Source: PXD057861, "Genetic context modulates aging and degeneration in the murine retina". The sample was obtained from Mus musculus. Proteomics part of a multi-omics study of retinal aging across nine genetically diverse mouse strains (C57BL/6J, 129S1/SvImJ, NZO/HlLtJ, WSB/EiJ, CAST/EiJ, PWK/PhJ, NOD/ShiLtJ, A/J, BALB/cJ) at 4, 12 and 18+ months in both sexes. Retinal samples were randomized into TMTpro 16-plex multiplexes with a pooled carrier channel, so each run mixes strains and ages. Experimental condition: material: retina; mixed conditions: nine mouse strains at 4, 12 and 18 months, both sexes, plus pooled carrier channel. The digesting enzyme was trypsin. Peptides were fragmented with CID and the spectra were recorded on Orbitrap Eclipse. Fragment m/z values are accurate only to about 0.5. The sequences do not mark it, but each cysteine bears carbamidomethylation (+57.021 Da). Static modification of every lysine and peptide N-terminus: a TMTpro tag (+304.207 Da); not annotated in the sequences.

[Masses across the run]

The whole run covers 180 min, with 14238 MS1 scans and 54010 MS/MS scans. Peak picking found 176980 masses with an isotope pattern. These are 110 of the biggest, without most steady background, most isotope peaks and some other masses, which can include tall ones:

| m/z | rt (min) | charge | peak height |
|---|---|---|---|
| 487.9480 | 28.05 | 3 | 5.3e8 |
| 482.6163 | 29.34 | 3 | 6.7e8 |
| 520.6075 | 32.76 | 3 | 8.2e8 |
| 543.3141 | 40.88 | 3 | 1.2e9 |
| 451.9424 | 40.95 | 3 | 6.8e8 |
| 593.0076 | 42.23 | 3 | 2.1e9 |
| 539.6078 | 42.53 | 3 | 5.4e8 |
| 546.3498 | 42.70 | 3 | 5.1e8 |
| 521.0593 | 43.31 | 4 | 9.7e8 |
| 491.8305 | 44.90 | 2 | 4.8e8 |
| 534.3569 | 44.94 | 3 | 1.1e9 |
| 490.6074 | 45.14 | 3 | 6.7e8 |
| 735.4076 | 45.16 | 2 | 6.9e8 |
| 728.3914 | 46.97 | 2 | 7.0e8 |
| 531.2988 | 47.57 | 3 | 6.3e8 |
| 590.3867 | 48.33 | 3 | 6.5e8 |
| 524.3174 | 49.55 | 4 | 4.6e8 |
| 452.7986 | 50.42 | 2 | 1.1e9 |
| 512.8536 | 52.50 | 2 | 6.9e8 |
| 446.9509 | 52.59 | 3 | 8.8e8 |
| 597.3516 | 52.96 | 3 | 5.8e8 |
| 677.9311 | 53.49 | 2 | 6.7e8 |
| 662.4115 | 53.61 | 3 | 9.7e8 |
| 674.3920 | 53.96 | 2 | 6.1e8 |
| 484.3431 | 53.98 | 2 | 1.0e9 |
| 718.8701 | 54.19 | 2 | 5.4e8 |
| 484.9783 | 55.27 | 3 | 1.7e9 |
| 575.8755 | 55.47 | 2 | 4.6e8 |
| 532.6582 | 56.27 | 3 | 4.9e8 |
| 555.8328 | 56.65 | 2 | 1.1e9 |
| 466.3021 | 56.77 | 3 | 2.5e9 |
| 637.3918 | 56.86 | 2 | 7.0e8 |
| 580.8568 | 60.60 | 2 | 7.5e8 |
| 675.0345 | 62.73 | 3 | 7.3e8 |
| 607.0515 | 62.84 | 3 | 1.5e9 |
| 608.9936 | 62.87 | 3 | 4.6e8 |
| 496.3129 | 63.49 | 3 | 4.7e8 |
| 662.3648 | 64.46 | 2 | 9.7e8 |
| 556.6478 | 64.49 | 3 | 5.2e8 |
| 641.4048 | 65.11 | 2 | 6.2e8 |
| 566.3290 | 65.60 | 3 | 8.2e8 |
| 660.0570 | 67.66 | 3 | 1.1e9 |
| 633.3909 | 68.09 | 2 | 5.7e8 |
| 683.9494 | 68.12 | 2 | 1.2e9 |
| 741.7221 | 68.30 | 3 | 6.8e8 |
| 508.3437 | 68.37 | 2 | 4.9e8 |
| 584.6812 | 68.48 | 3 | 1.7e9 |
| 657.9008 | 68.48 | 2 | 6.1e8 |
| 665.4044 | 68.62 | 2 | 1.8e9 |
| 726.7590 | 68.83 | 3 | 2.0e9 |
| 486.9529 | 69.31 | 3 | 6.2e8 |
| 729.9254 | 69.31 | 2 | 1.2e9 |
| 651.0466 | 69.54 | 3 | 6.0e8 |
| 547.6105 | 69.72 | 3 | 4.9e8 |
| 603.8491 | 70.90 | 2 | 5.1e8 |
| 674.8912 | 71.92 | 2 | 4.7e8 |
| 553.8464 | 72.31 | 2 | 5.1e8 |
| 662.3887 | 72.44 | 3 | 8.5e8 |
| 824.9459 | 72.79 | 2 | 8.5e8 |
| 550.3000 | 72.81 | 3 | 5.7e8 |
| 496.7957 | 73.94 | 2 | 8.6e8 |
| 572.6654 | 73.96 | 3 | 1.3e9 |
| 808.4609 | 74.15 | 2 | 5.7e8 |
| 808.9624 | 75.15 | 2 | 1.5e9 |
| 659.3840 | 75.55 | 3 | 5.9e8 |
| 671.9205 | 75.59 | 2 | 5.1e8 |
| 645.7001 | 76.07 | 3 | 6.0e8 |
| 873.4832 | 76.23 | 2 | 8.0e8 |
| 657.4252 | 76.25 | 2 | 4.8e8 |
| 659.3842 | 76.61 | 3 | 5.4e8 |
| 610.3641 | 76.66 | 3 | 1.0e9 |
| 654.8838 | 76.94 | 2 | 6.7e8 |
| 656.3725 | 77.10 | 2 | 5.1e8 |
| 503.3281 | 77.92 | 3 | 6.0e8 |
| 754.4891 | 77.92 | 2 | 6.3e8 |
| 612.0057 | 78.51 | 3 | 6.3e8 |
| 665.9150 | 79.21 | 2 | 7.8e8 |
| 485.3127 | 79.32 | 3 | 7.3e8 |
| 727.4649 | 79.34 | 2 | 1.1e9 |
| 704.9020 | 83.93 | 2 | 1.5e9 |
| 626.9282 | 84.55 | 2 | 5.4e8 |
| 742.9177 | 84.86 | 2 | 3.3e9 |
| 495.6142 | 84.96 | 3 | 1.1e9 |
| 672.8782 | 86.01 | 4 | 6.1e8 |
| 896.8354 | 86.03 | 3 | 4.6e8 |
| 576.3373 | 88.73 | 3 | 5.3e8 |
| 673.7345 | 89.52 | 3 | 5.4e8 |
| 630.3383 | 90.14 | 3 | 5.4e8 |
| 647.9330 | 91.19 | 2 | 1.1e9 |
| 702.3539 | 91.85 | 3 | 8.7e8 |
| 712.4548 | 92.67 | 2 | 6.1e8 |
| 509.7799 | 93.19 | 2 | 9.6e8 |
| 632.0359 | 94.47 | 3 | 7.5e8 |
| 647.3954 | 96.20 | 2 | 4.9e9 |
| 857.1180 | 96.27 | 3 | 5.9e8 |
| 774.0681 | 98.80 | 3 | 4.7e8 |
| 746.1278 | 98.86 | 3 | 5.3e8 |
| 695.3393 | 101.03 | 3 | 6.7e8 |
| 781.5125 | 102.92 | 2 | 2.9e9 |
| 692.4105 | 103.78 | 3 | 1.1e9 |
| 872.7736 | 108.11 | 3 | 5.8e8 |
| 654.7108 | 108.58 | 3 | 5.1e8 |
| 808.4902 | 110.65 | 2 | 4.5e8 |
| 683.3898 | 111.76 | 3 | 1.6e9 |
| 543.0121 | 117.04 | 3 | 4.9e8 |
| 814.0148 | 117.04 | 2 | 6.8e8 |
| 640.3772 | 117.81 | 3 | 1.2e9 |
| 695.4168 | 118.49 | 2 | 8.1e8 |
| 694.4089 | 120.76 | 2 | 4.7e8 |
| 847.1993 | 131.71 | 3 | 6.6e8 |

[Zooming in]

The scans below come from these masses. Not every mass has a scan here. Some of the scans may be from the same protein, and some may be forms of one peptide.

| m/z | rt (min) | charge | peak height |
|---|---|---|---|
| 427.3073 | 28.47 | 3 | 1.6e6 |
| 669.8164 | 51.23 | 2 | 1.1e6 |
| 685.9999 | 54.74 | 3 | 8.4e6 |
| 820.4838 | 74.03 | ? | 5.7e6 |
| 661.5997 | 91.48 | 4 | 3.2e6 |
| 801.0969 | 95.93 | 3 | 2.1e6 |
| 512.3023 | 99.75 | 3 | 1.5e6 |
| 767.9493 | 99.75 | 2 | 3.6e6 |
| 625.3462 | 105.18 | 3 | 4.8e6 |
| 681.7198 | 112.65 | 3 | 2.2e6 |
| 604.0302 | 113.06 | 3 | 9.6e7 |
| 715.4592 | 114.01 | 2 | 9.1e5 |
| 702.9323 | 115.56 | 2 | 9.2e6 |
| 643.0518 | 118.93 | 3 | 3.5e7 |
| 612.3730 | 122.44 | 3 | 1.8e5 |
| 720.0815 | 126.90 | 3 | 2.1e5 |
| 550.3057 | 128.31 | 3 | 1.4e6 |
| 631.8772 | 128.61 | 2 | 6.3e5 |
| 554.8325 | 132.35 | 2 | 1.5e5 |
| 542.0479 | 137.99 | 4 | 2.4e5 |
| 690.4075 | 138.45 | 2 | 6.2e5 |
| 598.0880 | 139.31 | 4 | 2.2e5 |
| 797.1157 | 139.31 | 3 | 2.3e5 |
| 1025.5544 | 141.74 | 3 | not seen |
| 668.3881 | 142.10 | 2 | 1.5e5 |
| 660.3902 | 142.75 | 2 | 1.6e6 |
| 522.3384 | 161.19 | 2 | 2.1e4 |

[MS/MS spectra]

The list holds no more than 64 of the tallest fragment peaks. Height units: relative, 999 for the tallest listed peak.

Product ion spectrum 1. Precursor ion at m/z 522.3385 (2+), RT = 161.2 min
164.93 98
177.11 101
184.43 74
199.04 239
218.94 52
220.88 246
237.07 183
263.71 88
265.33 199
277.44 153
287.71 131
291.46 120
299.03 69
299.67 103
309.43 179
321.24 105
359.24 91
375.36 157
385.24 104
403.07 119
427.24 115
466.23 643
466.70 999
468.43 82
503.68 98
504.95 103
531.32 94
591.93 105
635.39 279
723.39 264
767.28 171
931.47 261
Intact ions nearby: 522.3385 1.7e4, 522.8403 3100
Peak assignments: none made
Possible peptides: no peptide assigned

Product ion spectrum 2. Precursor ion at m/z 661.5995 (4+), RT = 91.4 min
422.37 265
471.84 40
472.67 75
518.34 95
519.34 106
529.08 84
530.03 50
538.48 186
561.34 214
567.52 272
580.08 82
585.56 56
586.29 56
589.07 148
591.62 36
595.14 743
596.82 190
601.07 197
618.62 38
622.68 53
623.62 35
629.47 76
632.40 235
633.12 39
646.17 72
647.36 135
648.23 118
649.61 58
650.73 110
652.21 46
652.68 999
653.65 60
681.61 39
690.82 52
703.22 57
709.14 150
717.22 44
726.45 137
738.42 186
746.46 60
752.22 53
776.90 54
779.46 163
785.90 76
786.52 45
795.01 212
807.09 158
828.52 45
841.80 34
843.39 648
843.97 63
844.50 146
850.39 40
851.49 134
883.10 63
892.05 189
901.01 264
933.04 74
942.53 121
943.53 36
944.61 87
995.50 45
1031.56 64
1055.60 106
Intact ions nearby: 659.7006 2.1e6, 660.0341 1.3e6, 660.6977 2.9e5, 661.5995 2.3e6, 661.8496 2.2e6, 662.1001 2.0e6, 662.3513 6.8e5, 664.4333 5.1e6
Peak assignments: 422.37 y7^2, 518.34 y4, 519.34 b2, 596.82 b7^2, 632.40 b3, 647.36 y5, 690.82 y12^2, 726.45 y13^2, 738.42 b10^2, 746.46 y6, 779.46 b4, 795.01 y14^2, 807.09 b11^2, 843.39 y7, 851.49 y15^2, 892.05 b13-H2O^2, 901.01 b13^2, 933.04 y16^2, 942.53 b5, 943.53 b5 iso1, 944.61 y8, 1031.56 y9, 1055.60 b6
Possible peptides:
1. VDLFYLHAPDHSTPVEETLR - 99%
From: Aflatoxin B1 aldehyde reductase member 2 (Akr7a2, Q8CG76)

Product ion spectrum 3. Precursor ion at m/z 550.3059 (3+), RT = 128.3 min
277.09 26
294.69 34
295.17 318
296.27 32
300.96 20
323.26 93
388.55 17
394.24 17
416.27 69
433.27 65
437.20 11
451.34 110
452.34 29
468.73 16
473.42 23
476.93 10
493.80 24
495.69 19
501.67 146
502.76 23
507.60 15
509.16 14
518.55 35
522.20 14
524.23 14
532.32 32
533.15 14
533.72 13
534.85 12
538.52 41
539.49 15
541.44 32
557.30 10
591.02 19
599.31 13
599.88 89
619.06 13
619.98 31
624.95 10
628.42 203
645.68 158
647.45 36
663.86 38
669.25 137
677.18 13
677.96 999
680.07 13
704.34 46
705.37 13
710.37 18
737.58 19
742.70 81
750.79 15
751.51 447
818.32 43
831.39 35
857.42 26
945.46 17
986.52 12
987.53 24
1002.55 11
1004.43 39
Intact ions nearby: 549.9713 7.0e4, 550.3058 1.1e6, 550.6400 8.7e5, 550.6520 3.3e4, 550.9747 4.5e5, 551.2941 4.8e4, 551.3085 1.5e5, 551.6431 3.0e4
Peak assignments: 277.09 y2-H2O, 295.17 y2, 323.26 b3^2, 451.34 y4, 452.34 y4 iso1, 501.67 b6^2, 532.32 y5-H2O, 533.15 y5-H2O iso1, 541.44 b7-H2O^2, 599.88 b8^2, 628.42 b9^2 or b3-NH3, 645.68 b3, 647.45 y6, 677.96 b10^2, 704.34 y7, 705.37 y7 iso1, 742.70 b11-H2O^2, 751.51 b11^2, 818.32 y8, 831.39 b4, 1004.43 y9
Possible peptides:
1. QIVWNGPVGVFE - 99%
From: Phosphoglycerate kinase 1 (Pgk1, P09411)

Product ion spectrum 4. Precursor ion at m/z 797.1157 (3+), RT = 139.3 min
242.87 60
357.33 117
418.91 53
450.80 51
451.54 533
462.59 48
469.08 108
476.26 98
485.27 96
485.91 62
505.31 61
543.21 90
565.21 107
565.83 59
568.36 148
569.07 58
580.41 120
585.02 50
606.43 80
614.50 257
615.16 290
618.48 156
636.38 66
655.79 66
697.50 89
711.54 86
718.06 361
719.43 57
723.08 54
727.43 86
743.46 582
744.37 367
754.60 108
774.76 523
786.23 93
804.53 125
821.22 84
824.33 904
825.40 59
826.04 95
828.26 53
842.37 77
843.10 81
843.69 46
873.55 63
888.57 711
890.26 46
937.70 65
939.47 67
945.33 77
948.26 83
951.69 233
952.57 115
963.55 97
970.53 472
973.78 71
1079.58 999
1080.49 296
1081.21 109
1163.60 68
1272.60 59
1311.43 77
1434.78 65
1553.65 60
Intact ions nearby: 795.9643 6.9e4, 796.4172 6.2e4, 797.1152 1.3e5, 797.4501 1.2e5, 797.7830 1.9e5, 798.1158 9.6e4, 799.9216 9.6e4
Peak assignments: 451.54 y1, 505.31 b2, 543.21 y6^2, 614.50 y2, 618.48 b3, 655.79 y8^2, 718.06 b9^2, 743.46 y3, 744.37 y3 iso1, 774.76 b10^2, 804.53 b4, 824.33 b11^2, 842.37 y4, 888.57 b12^2, 937.70 y5-H2O, 951.69 b5, 952.57 b5 iso1, 1079.58 b6, 1080.49 b6 iso1, 1434.78 b9
Possible peptides:
1. ISLWFQPEELVEYK - 99%
From: Nucleoside diphosphate kinase A (Nme1, P15532)

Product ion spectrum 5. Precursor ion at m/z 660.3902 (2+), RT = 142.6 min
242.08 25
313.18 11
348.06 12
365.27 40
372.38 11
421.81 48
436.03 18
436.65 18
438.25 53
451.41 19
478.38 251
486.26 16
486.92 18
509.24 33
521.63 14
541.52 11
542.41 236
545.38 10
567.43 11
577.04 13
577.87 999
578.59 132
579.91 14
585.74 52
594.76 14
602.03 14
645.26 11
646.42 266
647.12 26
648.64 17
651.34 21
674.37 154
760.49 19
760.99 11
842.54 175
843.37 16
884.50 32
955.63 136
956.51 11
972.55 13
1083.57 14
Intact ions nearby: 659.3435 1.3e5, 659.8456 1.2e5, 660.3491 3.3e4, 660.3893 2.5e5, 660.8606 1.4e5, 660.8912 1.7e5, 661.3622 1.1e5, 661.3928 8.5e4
Peak assignments: 365.27 y3, 478.38 y4, 646.42 b3, 651.34 prec-H2O^2, 674.37 y6, 842.54 b5, 843.37 b5 iso1, 884.50 y8, 955.63 b6, 956.51 b6 iso1
Possible peptides:
1. MPIPVIQAF - 99%
From: Fumarate hydratase, mitochondrial (Fh, P97807)

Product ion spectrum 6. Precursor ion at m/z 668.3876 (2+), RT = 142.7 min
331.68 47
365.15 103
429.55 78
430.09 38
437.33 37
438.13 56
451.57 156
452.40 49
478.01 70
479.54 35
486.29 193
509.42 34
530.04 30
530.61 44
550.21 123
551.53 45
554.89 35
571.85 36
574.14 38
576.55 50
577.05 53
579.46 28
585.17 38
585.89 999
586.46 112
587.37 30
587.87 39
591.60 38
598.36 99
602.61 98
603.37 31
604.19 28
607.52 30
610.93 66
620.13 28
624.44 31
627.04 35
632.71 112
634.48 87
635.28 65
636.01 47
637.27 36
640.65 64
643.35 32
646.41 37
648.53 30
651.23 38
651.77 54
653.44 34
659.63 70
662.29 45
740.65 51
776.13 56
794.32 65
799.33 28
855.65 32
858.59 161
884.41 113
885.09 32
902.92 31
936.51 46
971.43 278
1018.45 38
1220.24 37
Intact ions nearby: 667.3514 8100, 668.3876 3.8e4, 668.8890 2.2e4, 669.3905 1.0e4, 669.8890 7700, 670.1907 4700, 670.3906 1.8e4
Against scan 5, this peptide measures about 15.99 Da heavier. Shared peaks include that scan's y3, y4 and y8. Shifted by that mass: that scan's b3 to 662.29, b5 to 858.59, b6 to 971.43.
Peak assignments: 365.15 y3, 478.01 y4, 634.48 a3, 662.29 b3, 858.59 b5, 884.41 y8, 971.43 b6
Possible peptides:
1. M[Oxidation]PIPVIQAF - 99%
From: Fumarate hydratase, mitochondrial (Fh, P97807)

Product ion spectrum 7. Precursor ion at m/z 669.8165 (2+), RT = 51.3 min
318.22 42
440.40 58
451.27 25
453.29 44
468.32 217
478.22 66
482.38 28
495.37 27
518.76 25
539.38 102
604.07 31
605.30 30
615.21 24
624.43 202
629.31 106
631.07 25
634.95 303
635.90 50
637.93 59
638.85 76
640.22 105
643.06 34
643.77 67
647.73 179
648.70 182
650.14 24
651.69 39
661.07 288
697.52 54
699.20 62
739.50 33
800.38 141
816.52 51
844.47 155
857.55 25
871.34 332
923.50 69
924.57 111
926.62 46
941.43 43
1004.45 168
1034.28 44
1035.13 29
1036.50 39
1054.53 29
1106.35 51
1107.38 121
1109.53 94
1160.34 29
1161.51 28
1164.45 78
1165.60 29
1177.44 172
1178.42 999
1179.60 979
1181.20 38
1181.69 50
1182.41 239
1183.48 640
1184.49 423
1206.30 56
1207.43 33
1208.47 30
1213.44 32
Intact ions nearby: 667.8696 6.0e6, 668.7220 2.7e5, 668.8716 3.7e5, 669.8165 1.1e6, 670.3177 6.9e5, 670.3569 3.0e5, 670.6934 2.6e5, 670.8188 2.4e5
Peak assignments: 318.22 y2-NH3, 440.40 a1, 468.32 b1, 478.22 y3-NH3, 495.37 y3, 539.38 b2, 640.22 b3, 661.07 prec-H2O^2, 697.52 b4, 699.20 y5, 800.38 y6, 844.47 b5, 871.34 y7, 1004.45 b6, 1164.45 b7, 1165.60 b7 iso1
Possible peptides:
1. YATGFCCR - 99%
From: Nidogen-1 (Nid1, P10493)

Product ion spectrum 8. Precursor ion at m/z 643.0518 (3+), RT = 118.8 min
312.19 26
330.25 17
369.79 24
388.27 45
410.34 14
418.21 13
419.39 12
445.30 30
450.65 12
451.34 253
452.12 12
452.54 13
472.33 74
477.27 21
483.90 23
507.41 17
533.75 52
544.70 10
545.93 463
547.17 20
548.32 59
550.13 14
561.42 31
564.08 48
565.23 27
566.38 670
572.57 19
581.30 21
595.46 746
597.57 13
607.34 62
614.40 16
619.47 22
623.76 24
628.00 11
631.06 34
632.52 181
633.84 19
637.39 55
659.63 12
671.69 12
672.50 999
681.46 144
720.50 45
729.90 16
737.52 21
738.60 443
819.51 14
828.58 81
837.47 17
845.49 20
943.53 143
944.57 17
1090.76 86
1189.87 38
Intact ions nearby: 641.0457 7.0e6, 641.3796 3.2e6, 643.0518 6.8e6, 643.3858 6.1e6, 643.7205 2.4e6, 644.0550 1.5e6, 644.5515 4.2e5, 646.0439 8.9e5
Peak assignments: 369.79 y4^2, 451.34 y1, 472.33 b6^2, 483.90 y6-H2O^2, 545.93 b7^2, 548.32 y2-H2O, 566.38 y2, 595.46 b8^2, 619.47 y3-H2O, 632.52 b3, 672.50 b10-H2O^2, 681.46 b10^2, 720.50 y4-H2O, 738.60 y4, 828.58 b5, 943.53 b6, 944.57 b6 iso1, 1090.76 b7, 1189.87 b8
Possible peptides:
1. ITLPVDFVTADK - 99%
From: Phosphoglycerate kinase 1 (Pgk1, P09411)

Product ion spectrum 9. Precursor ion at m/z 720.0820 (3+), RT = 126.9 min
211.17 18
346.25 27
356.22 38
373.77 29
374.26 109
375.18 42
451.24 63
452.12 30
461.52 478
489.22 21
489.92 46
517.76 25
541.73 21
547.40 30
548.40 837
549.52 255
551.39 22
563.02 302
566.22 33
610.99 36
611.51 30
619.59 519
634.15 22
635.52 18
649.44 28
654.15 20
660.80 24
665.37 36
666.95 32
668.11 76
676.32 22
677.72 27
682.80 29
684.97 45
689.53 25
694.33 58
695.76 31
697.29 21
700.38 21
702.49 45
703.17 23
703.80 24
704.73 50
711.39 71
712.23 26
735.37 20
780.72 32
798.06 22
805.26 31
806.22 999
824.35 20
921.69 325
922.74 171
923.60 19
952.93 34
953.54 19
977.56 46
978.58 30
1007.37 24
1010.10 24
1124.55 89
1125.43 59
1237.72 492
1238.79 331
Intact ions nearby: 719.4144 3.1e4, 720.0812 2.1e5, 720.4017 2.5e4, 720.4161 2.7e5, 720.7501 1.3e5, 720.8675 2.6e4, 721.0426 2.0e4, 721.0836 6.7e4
Peak assignments: 451.24 y1, 461.52 y5^2, 548.40 y2, 549.52 y2 iso1, 563.02 b7^2, 619.59 b8^2, 668.11 b9^2, 711.39 y3, 712.23 y3 iso1, 806.22 b11^2, 921.69 y5, 922.74 y5 iso1, 977.56 b6, 978.58 b6 iso1, 1124.55 b7, 1125.43 b7 iso1, 1237.72 b8, 1238.79 b8 iso1
Possible peptides:
1. SIEDDIFIPLYPK - 99%
From: Intron Large complex component GCFC2 (Gcfc2, Q8BKT3)

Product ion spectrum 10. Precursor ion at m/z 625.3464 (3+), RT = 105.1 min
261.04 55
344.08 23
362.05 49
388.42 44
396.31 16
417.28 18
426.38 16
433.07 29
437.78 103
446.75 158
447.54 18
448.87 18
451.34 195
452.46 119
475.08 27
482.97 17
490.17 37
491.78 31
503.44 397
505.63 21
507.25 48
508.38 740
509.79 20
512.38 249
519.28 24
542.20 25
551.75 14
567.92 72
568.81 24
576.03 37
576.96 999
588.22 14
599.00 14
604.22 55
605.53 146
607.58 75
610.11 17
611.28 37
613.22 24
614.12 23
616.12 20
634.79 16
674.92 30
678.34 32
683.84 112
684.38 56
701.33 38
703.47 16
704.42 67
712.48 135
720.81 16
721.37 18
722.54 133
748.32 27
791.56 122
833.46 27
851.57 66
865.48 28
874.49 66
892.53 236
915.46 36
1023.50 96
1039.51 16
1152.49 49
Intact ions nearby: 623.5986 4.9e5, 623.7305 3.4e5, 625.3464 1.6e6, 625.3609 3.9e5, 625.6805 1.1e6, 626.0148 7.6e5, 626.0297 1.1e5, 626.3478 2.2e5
Peak assignments: 437.78 b5-H2O^2, 446.75 b5^2, 451.34 y1, 491.78 y6^2, 503.44 b6-H2O^2, 508.38 y2, 512.38 b6^2, 567.92 b7-H2O^2, 576.96 b7^2, 605.53 y3-H2O, 674.92 b9-H2O^2, 678.34 b3, 683.84 b9^2, 704.42 y4-H2O, 722.54 y4, 791.56 b4, 833.46 y5-H2O, 851.57 y5, 874.49 b5-H2O, 892.53 b5, 1023.50 b6, 1152.49 b7
Possible peptides:
1. FPELTMEVDGK - 99%
From: V-type proton ATPase catalytic subunit A (Atp6v1a, P50516)

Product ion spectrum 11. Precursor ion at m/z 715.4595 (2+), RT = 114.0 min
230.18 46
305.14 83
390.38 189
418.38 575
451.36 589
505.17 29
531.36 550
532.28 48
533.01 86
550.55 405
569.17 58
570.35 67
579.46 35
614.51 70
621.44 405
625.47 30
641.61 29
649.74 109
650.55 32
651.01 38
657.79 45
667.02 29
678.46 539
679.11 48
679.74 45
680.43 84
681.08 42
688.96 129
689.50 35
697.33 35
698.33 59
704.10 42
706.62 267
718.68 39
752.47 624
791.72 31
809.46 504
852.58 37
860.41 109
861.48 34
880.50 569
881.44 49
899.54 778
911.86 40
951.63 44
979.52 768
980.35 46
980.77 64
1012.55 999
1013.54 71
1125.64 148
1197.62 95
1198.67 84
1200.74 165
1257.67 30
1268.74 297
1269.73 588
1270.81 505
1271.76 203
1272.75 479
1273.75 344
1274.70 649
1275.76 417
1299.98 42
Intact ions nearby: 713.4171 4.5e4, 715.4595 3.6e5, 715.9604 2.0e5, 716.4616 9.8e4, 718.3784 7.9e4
Peak assignments: 390.38 a1, 418.38 b1, 451.36 y1, 531.36 b2, 532.28 b2 iso1, 550.55 y2, 621.44 y3, 678.46 b3, 706.62 prec-H2O^2, 752.47 y4, 809.46 b4, 852.58 a5, 880.50 b5, 881.44 b5 iso1, 899.54 y5, 951.63 a6, 979.52 b6, 980.35 b6 iso1, 1012.55 y6, 1013.54 y6 iso1
Possible peptides:
1. LLFMAVK - 99%
From: Photoreceptor-specific nuclear receptor (Nr2e3, Q9QXZ7)

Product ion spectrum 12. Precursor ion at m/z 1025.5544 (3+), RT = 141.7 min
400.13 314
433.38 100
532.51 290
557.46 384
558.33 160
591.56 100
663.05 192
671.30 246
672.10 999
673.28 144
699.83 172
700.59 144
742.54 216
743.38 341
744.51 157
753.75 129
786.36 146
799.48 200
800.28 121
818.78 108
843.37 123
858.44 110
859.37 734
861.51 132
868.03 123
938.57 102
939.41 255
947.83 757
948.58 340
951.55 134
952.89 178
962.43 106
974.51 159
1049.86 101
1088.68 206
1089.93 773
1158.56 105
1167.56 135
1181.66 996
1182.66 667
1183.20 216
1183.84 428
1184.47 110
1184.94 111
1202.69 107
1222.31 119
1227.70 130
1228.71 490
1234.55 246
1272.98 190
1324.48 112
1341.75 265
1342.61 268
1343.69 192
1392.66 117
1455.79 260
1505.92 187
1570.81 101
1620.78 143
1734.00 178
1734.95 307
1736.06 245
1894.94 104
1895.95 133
Peak assignments: 433.38 b1, 532.51 b2, 557.46 y5, 558.33 y5 iso1, 591.56 b9^2, 671.30 y13^2, 699.83 y14^2, 742.54 b4, 743.38 y7, 744.51 y7 iso1, 786.36 y16^2, 799.48 b5, 800.28 b5 iso1, 938.57 y19-H2O^2, 947.83 y19^2, 1049.86 b19^2, 1089.93 y22^2, 1167.56 y24^2, 1181.66 b9, 1182.66 b9 iso1, 1227.70 y12-NH3, 1341.75 y13, 1342.61 y13 iso1, 1455.79 y15, 1570.81 y16, 1734.00 b15
Possible peptides:
1. QVPLGPDGLPLLDGGPPLGSFADGPLDR - 90%
From: Splicing regulator ARVCF (Arvcf, P98203)

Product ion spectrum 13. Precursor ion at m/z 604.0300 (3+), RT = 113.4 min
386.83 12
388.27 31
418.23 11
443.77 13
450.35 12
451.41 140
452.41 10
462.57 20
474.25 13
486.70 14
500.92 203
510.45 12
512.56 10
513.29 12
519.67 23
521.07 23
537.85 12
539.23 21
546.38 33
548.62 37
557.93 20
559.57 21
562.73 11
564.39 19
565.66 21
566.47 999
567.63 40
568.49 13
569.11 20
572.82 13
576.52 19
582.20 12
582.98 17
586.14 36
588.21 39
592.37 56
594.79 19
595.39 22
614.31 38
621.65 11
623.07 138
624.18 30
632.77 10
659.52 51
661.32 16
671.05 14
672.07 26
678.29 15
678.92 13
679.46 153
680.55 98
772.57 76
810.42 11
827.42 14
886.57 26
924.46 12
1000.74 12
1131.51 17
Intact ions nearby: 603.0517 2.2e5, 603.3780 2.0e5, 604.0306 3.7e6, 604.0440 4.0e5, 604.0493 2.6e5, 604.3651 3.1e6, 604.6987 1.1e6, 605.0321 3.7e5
Peak assignments: 451.41 y1, 452.41 y1 iso1, 500.92 b6^2, 546.38 b2, 566.47 y2 or b7^2, 623.07 b8^2, 659.52 b3, 679.46 y3, 772.57 b4, 886.57 b5
Possible peptides:
1. IQLINNMLDK - 99%
From: Phosphoglycerate kinase 1 (Pgk1, P09411)

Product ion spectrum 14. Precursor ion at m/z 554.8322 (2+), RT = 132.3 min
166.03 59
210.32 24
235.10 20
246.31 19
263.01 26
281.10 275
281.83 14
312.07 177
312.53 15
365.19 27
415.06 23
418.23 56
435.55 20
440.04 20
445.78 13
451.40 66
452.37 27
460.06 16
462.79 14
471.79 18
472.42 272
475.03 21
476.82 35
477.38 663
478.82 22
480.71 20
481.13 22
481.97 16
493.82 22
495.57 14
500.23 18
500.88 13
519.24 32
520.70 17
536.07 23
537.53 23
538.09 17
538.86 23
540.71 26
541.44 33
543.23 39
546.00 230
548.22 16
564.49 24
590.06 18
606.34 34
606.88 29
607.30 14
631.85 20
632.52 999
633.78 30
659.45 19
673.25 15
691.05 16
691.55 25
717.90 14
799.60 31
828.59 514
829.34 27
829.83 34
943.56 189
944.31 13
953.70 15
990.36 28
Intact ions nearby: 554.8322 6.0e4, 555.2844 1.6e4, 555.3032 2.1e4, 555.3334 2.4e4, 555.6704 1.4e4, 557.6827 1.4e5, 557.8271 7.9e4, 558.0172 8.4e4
Compared with scan 8, the neutral mass is about 818.48 Da lighter. The peaks in common include scan 8's b3, b5 and b6.
Peak assignments: 166.03 y1, 263.01 y2-H2O, 281.10 y2, 418.23 b1, 477.38 y4, 519.24 b2, 546.00 prec-H2O^2, 632.52 b3, 828.59 b5, 943.56 b6
Possible peptides:
1. ITLPVDF - 98%
From: Phosphoglycerate kinase 1 (Pgk1, P09411) (or a close relative)

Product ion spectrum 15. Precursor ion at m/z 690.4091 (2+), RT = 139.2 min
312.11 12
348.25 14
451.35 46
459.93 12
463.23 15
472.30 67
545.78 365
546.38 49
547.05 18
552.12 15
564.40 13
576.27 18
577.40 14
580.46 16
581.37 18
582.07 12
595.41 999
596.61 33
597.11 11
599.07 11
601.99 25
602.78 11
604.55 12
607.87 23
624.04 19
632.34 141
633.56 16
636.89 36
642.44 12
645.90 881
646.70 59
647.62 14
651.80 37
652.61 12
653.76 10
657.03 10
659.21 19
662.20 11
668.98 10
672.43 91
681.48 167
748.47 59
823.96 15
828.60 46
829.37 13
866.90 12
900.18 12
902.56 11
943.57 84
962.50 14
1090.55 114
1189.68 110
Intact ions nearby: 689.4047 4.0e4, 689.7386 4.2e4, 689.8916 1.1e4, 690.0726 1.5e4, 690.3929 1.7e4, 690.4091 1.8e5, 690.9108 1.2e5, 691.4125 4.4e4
Relative to scan 14, this peptide measures about 271.15 Da heavier. Recurring here: scan 14's b3, b5 and b6. Shifted by that mass: scan 14's y4 to 748.47 (y7 here).
Peak assignments: 632.34 b3, 681.48 prec-H2O^2, 748.47 y7, 828.60 b5, 943.57 b6, 1090.55 b7, 1189.68 b8
Possible peptides:
1. ITLPVDFVTA - 99%
From: Phosphoglycerate kinase 1 (Pgk1, P09411)

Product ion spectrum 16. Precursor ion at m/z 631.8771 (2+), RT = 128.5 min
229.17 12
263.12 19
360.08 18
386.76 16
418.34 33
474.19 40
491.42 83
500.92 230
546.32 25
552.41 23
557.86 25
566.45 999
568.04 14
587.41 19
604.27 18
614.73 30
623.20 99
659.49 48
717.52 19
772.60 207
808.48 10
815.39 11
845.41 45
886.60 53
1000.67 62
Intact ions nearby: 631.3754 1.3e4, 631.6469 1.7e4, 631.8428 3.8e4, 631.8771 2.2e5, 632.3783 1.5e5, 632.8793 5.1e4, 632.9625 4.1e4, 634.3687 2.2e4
Compared with scan 13, the neutral mass is about 547.33 Da lighter. Shared peaks include scan 13's b2, b3, b4 and b5.
Peak assignments: 263.12 y2, 418.34 b1, 474.19 y4-NH3, 491.42 y4, 546.32 b2, 623.20 prec-H2O^2, 659.49 b3, 772.60 b4, 845.41 y7, 886.60 b5, 1000.67 b6
Possible peptides:
1. IQLINNML - 99%
From: Phosphoglycerate kinase 1 (Pgk1, P09411)

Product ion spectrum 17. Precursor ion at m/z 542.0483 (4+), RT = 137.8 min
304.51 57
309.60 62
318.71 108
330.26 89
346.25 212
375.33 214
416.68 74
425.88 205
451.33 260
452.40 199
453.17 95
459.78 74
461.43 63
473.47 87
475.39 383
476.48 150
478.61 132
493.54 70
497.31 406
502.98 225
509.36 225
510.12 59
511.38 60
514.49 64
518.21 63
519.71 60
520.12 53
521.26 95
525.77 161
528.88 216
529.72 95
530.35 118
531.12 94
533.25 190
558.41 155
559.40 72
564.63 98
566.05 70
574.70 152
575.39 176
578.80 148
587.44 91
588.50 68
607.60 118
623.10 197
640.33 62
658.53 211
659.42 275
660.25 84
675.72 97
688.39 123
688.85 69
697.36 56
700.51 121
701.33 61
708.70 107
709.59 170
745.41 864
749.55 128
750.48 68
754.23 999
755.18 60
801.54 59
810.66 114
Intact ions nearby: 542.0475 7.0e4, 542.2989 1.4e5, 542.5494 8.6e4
Peak assignments: 330.26 y6^2, 346.25 y3, 475.39 y4, 476.48 y4 iso1, 509.36 y9^2, 511.38 a2, 623.10 y11^2, 658.53 y12^2, 659.42 y6, 660.25 y6 iso1, 749.55 b4, 750.48 b4 iso1, 754.23 b11^2, 801.54 b12-H2O^2, 810.66 b12^2
Possible peptides:
1. FSPLTANLMNLLAENGR - 99%
From: ATP synthase peripheral stalk subunit OSCP, mitochondrial (Atp5po, Q9DB20)

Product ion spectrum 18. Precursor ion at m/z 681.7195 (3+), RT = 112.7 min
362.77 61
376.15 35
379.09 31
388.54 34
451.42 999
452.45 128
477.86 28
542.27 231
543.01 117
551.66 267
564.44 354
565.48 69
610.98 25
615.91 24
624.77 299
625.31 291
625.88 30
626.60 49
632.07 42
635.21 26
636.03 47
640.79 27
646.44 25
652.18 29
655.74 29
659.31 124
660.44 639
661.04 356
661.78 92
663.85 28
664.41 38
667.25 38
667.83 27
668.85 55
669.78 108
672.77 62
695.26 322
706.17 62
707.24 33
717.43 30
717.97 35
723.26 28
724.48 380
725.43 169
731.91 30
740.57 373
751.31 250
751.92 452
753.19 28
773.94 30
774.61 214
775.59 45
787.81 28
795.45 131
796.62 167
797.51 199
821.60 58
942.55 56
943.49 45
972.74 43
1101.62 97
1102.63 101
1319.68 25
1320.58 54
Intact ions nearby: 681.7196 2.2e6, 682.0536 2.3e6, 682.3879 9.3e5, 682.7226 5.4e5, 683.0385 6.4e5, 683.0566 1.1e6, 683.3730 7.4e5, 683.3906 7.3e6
Peak assignments: 362.77 y3^2, 376.15 b1, 451.42 y1, 452.45 y1 iso1, 542.27 b3-H2O or b8-H2O^2, 551.66 b8^2, 564.44 y2, 565.48 y2 iso1, 624.77 b9^2, 659.31 b4, 660.44 b10^2, 724.48 y3, 725.43 y3 iso1, 740.57 b11^2, 774.61 b5, 775.59 b5 iso1, 795.45 y4, 942.55 y5, 972.74 b7, 1101.62 b8, 1319.68 b10
Possible peptides:
1. ALAVDPTEFACLK - 99%
From: Photoreceptor-specific nuclear receptor (Nr2e3, Q9QXZ7)

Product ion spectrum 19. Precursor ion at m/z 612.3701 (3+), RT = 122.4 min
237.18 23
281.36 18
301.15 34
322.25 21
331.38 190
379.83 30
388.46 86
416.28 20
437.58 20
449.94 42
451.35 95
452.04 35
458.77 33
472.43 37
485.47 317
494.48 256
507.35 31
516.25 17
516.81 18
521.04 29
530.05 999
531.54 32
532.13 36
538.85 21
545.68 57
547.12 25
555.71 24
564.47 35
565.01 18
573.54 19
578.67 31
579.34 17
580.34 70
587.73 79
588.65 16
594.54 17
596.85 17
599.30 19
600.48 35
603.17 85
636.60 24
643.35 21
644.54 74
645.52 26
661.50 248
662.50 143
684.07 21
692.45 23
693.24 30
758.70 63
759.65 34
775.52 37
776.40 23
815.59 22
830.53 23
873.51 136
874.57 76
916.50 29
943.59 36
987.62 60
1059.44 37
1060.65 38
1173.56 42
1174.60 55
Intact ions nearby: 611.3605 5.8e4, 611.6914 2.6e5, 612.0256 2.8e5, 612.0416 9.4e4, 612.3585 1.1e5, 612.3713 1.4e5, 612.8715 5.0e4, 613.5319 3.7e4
Peak assignments: 331.38 y3^2, 451.35 y1, 530.05 b6^2, 564.47 y2, 661.50 y3, 873.51 b5, 874.57 b5 iso1, 1174.60 b7
Possible peptides:
1. VQLLDWN[Deamidated]PLK - 90%
From: Intron Large complex component GCFC2 (Gcfc2, Q8BKT3)

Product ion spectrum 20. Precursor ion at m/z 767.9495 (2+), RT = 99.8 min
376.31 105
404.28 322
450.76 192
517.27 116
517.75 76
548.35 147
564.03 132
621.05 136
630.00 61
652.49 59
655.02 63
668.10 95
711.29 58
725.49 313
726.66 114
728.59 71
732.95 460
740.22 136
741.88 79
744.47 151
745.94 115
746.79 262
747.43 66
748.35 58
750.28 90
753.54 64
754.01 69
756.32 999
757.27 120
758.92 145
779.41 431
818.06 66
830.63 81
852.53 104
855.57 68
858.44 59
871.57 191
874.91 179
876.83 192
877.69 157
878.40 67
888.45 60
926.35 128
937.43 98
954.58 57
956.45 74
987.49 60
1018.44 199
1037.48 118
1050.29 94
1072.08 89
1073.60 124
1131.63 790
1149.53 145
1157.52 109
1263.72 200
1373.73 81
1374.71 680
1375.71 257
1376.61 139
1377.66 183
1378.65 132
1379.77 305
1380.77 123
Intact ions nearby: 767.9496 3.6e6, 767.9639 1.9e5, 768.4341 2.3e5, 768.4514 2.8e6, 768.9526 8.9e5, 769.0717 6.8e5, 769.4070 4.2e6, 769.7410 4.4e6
Peak assignments: 376.31 a1, 404.28 b1, 517.27 b2, 756.32 y7, 757.27 y7 iso1, 758.92 prec-H2O^2, 779.41 b4, 852.53 a5, 871.57 y8, 937.43 b6, 1018.44 y9, 1131.63 y10, 1149.53 b8, 1263.72 b9
Possible peptides:
1. VLFDTGLVNPR - 99%
From: Nidogen-1 (Nid1, P10493)

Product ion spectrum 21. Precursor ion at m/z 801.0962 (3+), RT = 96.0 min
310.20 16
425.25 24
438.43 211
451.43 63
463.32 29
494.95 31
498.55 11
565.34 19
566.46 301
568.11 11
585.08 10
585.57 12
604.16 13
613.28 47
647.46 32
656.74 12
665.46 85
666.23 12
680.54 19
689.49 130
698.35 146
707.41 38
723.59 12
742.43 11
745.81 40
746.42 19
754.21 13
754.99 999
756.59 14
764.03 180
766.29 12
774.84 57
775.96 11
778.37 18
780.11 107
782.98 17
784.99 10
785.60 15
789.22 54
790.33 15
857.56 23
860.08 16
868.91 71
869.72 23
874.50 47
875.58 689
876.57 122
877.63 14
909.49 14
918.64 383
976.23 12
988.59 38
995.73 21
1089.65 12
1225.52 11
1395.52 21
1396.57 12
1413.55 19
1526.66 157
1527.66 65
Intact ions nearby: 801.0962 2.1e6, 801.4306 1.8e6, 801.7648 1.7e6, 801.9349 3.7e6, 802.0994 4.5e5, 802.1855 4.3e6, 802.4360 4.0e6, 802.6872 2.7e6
Peak assignments: 438.43 y5^2, 451.43 y1, 463.32 b2, 494.95 y6^2, 566.46 y2, 613.28 b10^2, 665.46 y3, 698.35 b12-H2O^2, 707.41 b12^2, 754.99 b13-H2O^2, 764.03 b13^2, 857.56 y5-H2O, 875.58 y5, 876.57 y5 iso1, 918.64 b16^2, 988.59 y6, 995.73 b8, 1395.52 b12-H2O, 1396.57 b12-H2O iso1, 1526.66 b13, 1527.66 b13 iso1
Possible peptides:
1. GTPSSGGFDDSTLPLVDK - 99%
From: Splicing regulator ARVCF (Arvcf, P98203)

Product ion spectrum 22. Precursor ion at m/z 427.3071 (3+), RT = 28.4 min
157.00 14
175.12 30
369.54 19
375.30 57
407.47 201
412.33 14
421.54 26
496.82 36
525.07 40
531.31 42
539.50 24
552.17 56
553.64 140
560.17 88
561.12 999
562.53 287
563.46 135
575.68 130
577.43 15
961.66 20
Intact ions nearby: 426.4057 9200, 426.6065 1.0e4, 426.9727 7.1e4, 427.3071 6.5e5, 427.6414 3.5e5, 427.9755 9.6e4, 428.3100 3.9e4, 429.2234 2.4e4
Peak assignments: none made
Possible peptides: unassigned

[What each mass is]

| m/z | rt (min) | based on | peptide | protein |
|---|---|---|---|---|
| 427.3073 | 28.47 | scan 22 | not assigned | - |
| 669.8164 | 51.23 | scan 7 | YATGFCCR | Nid1 |
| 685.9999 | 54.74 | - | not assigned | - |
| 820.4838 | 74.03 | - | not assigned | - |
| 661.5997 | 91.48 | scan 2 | VDLFYLHAPDHSTPVEETLR | Akr7a2 |
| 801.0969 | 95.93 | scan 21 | GTPSSGGFDDSTLPLVDK | Arvcf |
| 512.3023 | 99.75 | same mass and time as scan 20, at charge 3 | VLFDTGLVNPR | Nid1 |
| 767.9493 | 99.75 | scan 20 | VLFDTGLVNPR | Nid1 |
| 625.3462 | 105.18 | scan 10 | FPELTMEVDGK | Atp6v1a |
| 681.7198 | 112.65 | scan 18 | ALAVDPTEFACLK | Nr2e3 |
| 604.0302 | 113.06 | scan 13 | IQLINNMLDK | Pgk1 |
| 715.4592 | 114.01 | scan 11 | LLFMAVK | Nr2e3 |
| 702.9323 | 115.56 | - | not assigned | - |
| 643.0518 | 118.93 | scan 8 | ITLPVDFVTADK | Pgk1 |
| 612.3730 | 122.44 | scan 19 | VQLLDWN[Deamidated]PLK | Gcfc2 |
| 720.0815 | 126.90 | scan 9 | SIEDDIFIPLYPK | Gcfc2 |
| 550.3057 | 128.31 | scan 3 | QIVWNGPVGVFE | Pgk1 |
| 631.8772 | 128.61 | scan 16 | IQLINNML | Pgk1 |
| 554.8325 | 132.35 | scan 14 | ITLPVDF | Pgk1 (or a close relative) |
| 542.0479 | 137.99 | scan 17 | FSPLTANLMNLLAENGR | Atp5po |
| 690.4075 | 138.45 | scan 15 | ITLPVDFVTA | Pgk1 |
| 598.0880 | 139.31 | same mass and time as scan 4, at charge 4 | ISLWFQPEELVEYK | Nme1 |
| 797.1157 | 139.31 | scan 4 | ISLWFQPEELVEYK | Nme1 |
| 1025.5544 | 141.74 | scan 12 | QVPLGPDGLPLLDGGPPLGSFADGPLDR | Arvcf |
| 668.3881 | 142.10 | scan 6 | M[Oxidation]PIPVIQAF | Fh |
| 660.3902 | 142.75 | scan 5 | MPIPVIQAF | Fh |
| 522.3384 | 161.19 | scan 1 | not assigned | - |

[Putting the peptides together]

- Scans 3, 8, 13, 14, 15 and 16: 6 peptides of Phosphoglycerate kinase 1 (Pgk1, P09411). These scans cover residues 221-230, 280-291 and 333-344 of its 417 residues. 1 of the peptides could also come from a close relative.
- Scans 7 and 20: 2 peptides of Nidogen-1 (Nid1, P10493). These scans cover residues 404-411 and 1055-1065 of its 1245 residues.
- Scans 9 and 19: 2 peptides of Intron Large complex component GCFC2 (Gcfc2, Q8BKT3). These scans cover residues 493-502 and 605-617 of its 769 residues.
- Scans 11 and 18: 2 peptides of Photoreceptor-specific nuclear receptor (Nr2e3, Q9QXZ7). These scans cover residues 214-220 and 297-309 of its 395 residues.
- Scans 12 and 21: 2 peptides of Splicing regulator ARVCF (Arvcf, P98203). These scans cover residues 139-166 and 861-878 of its 962 residues.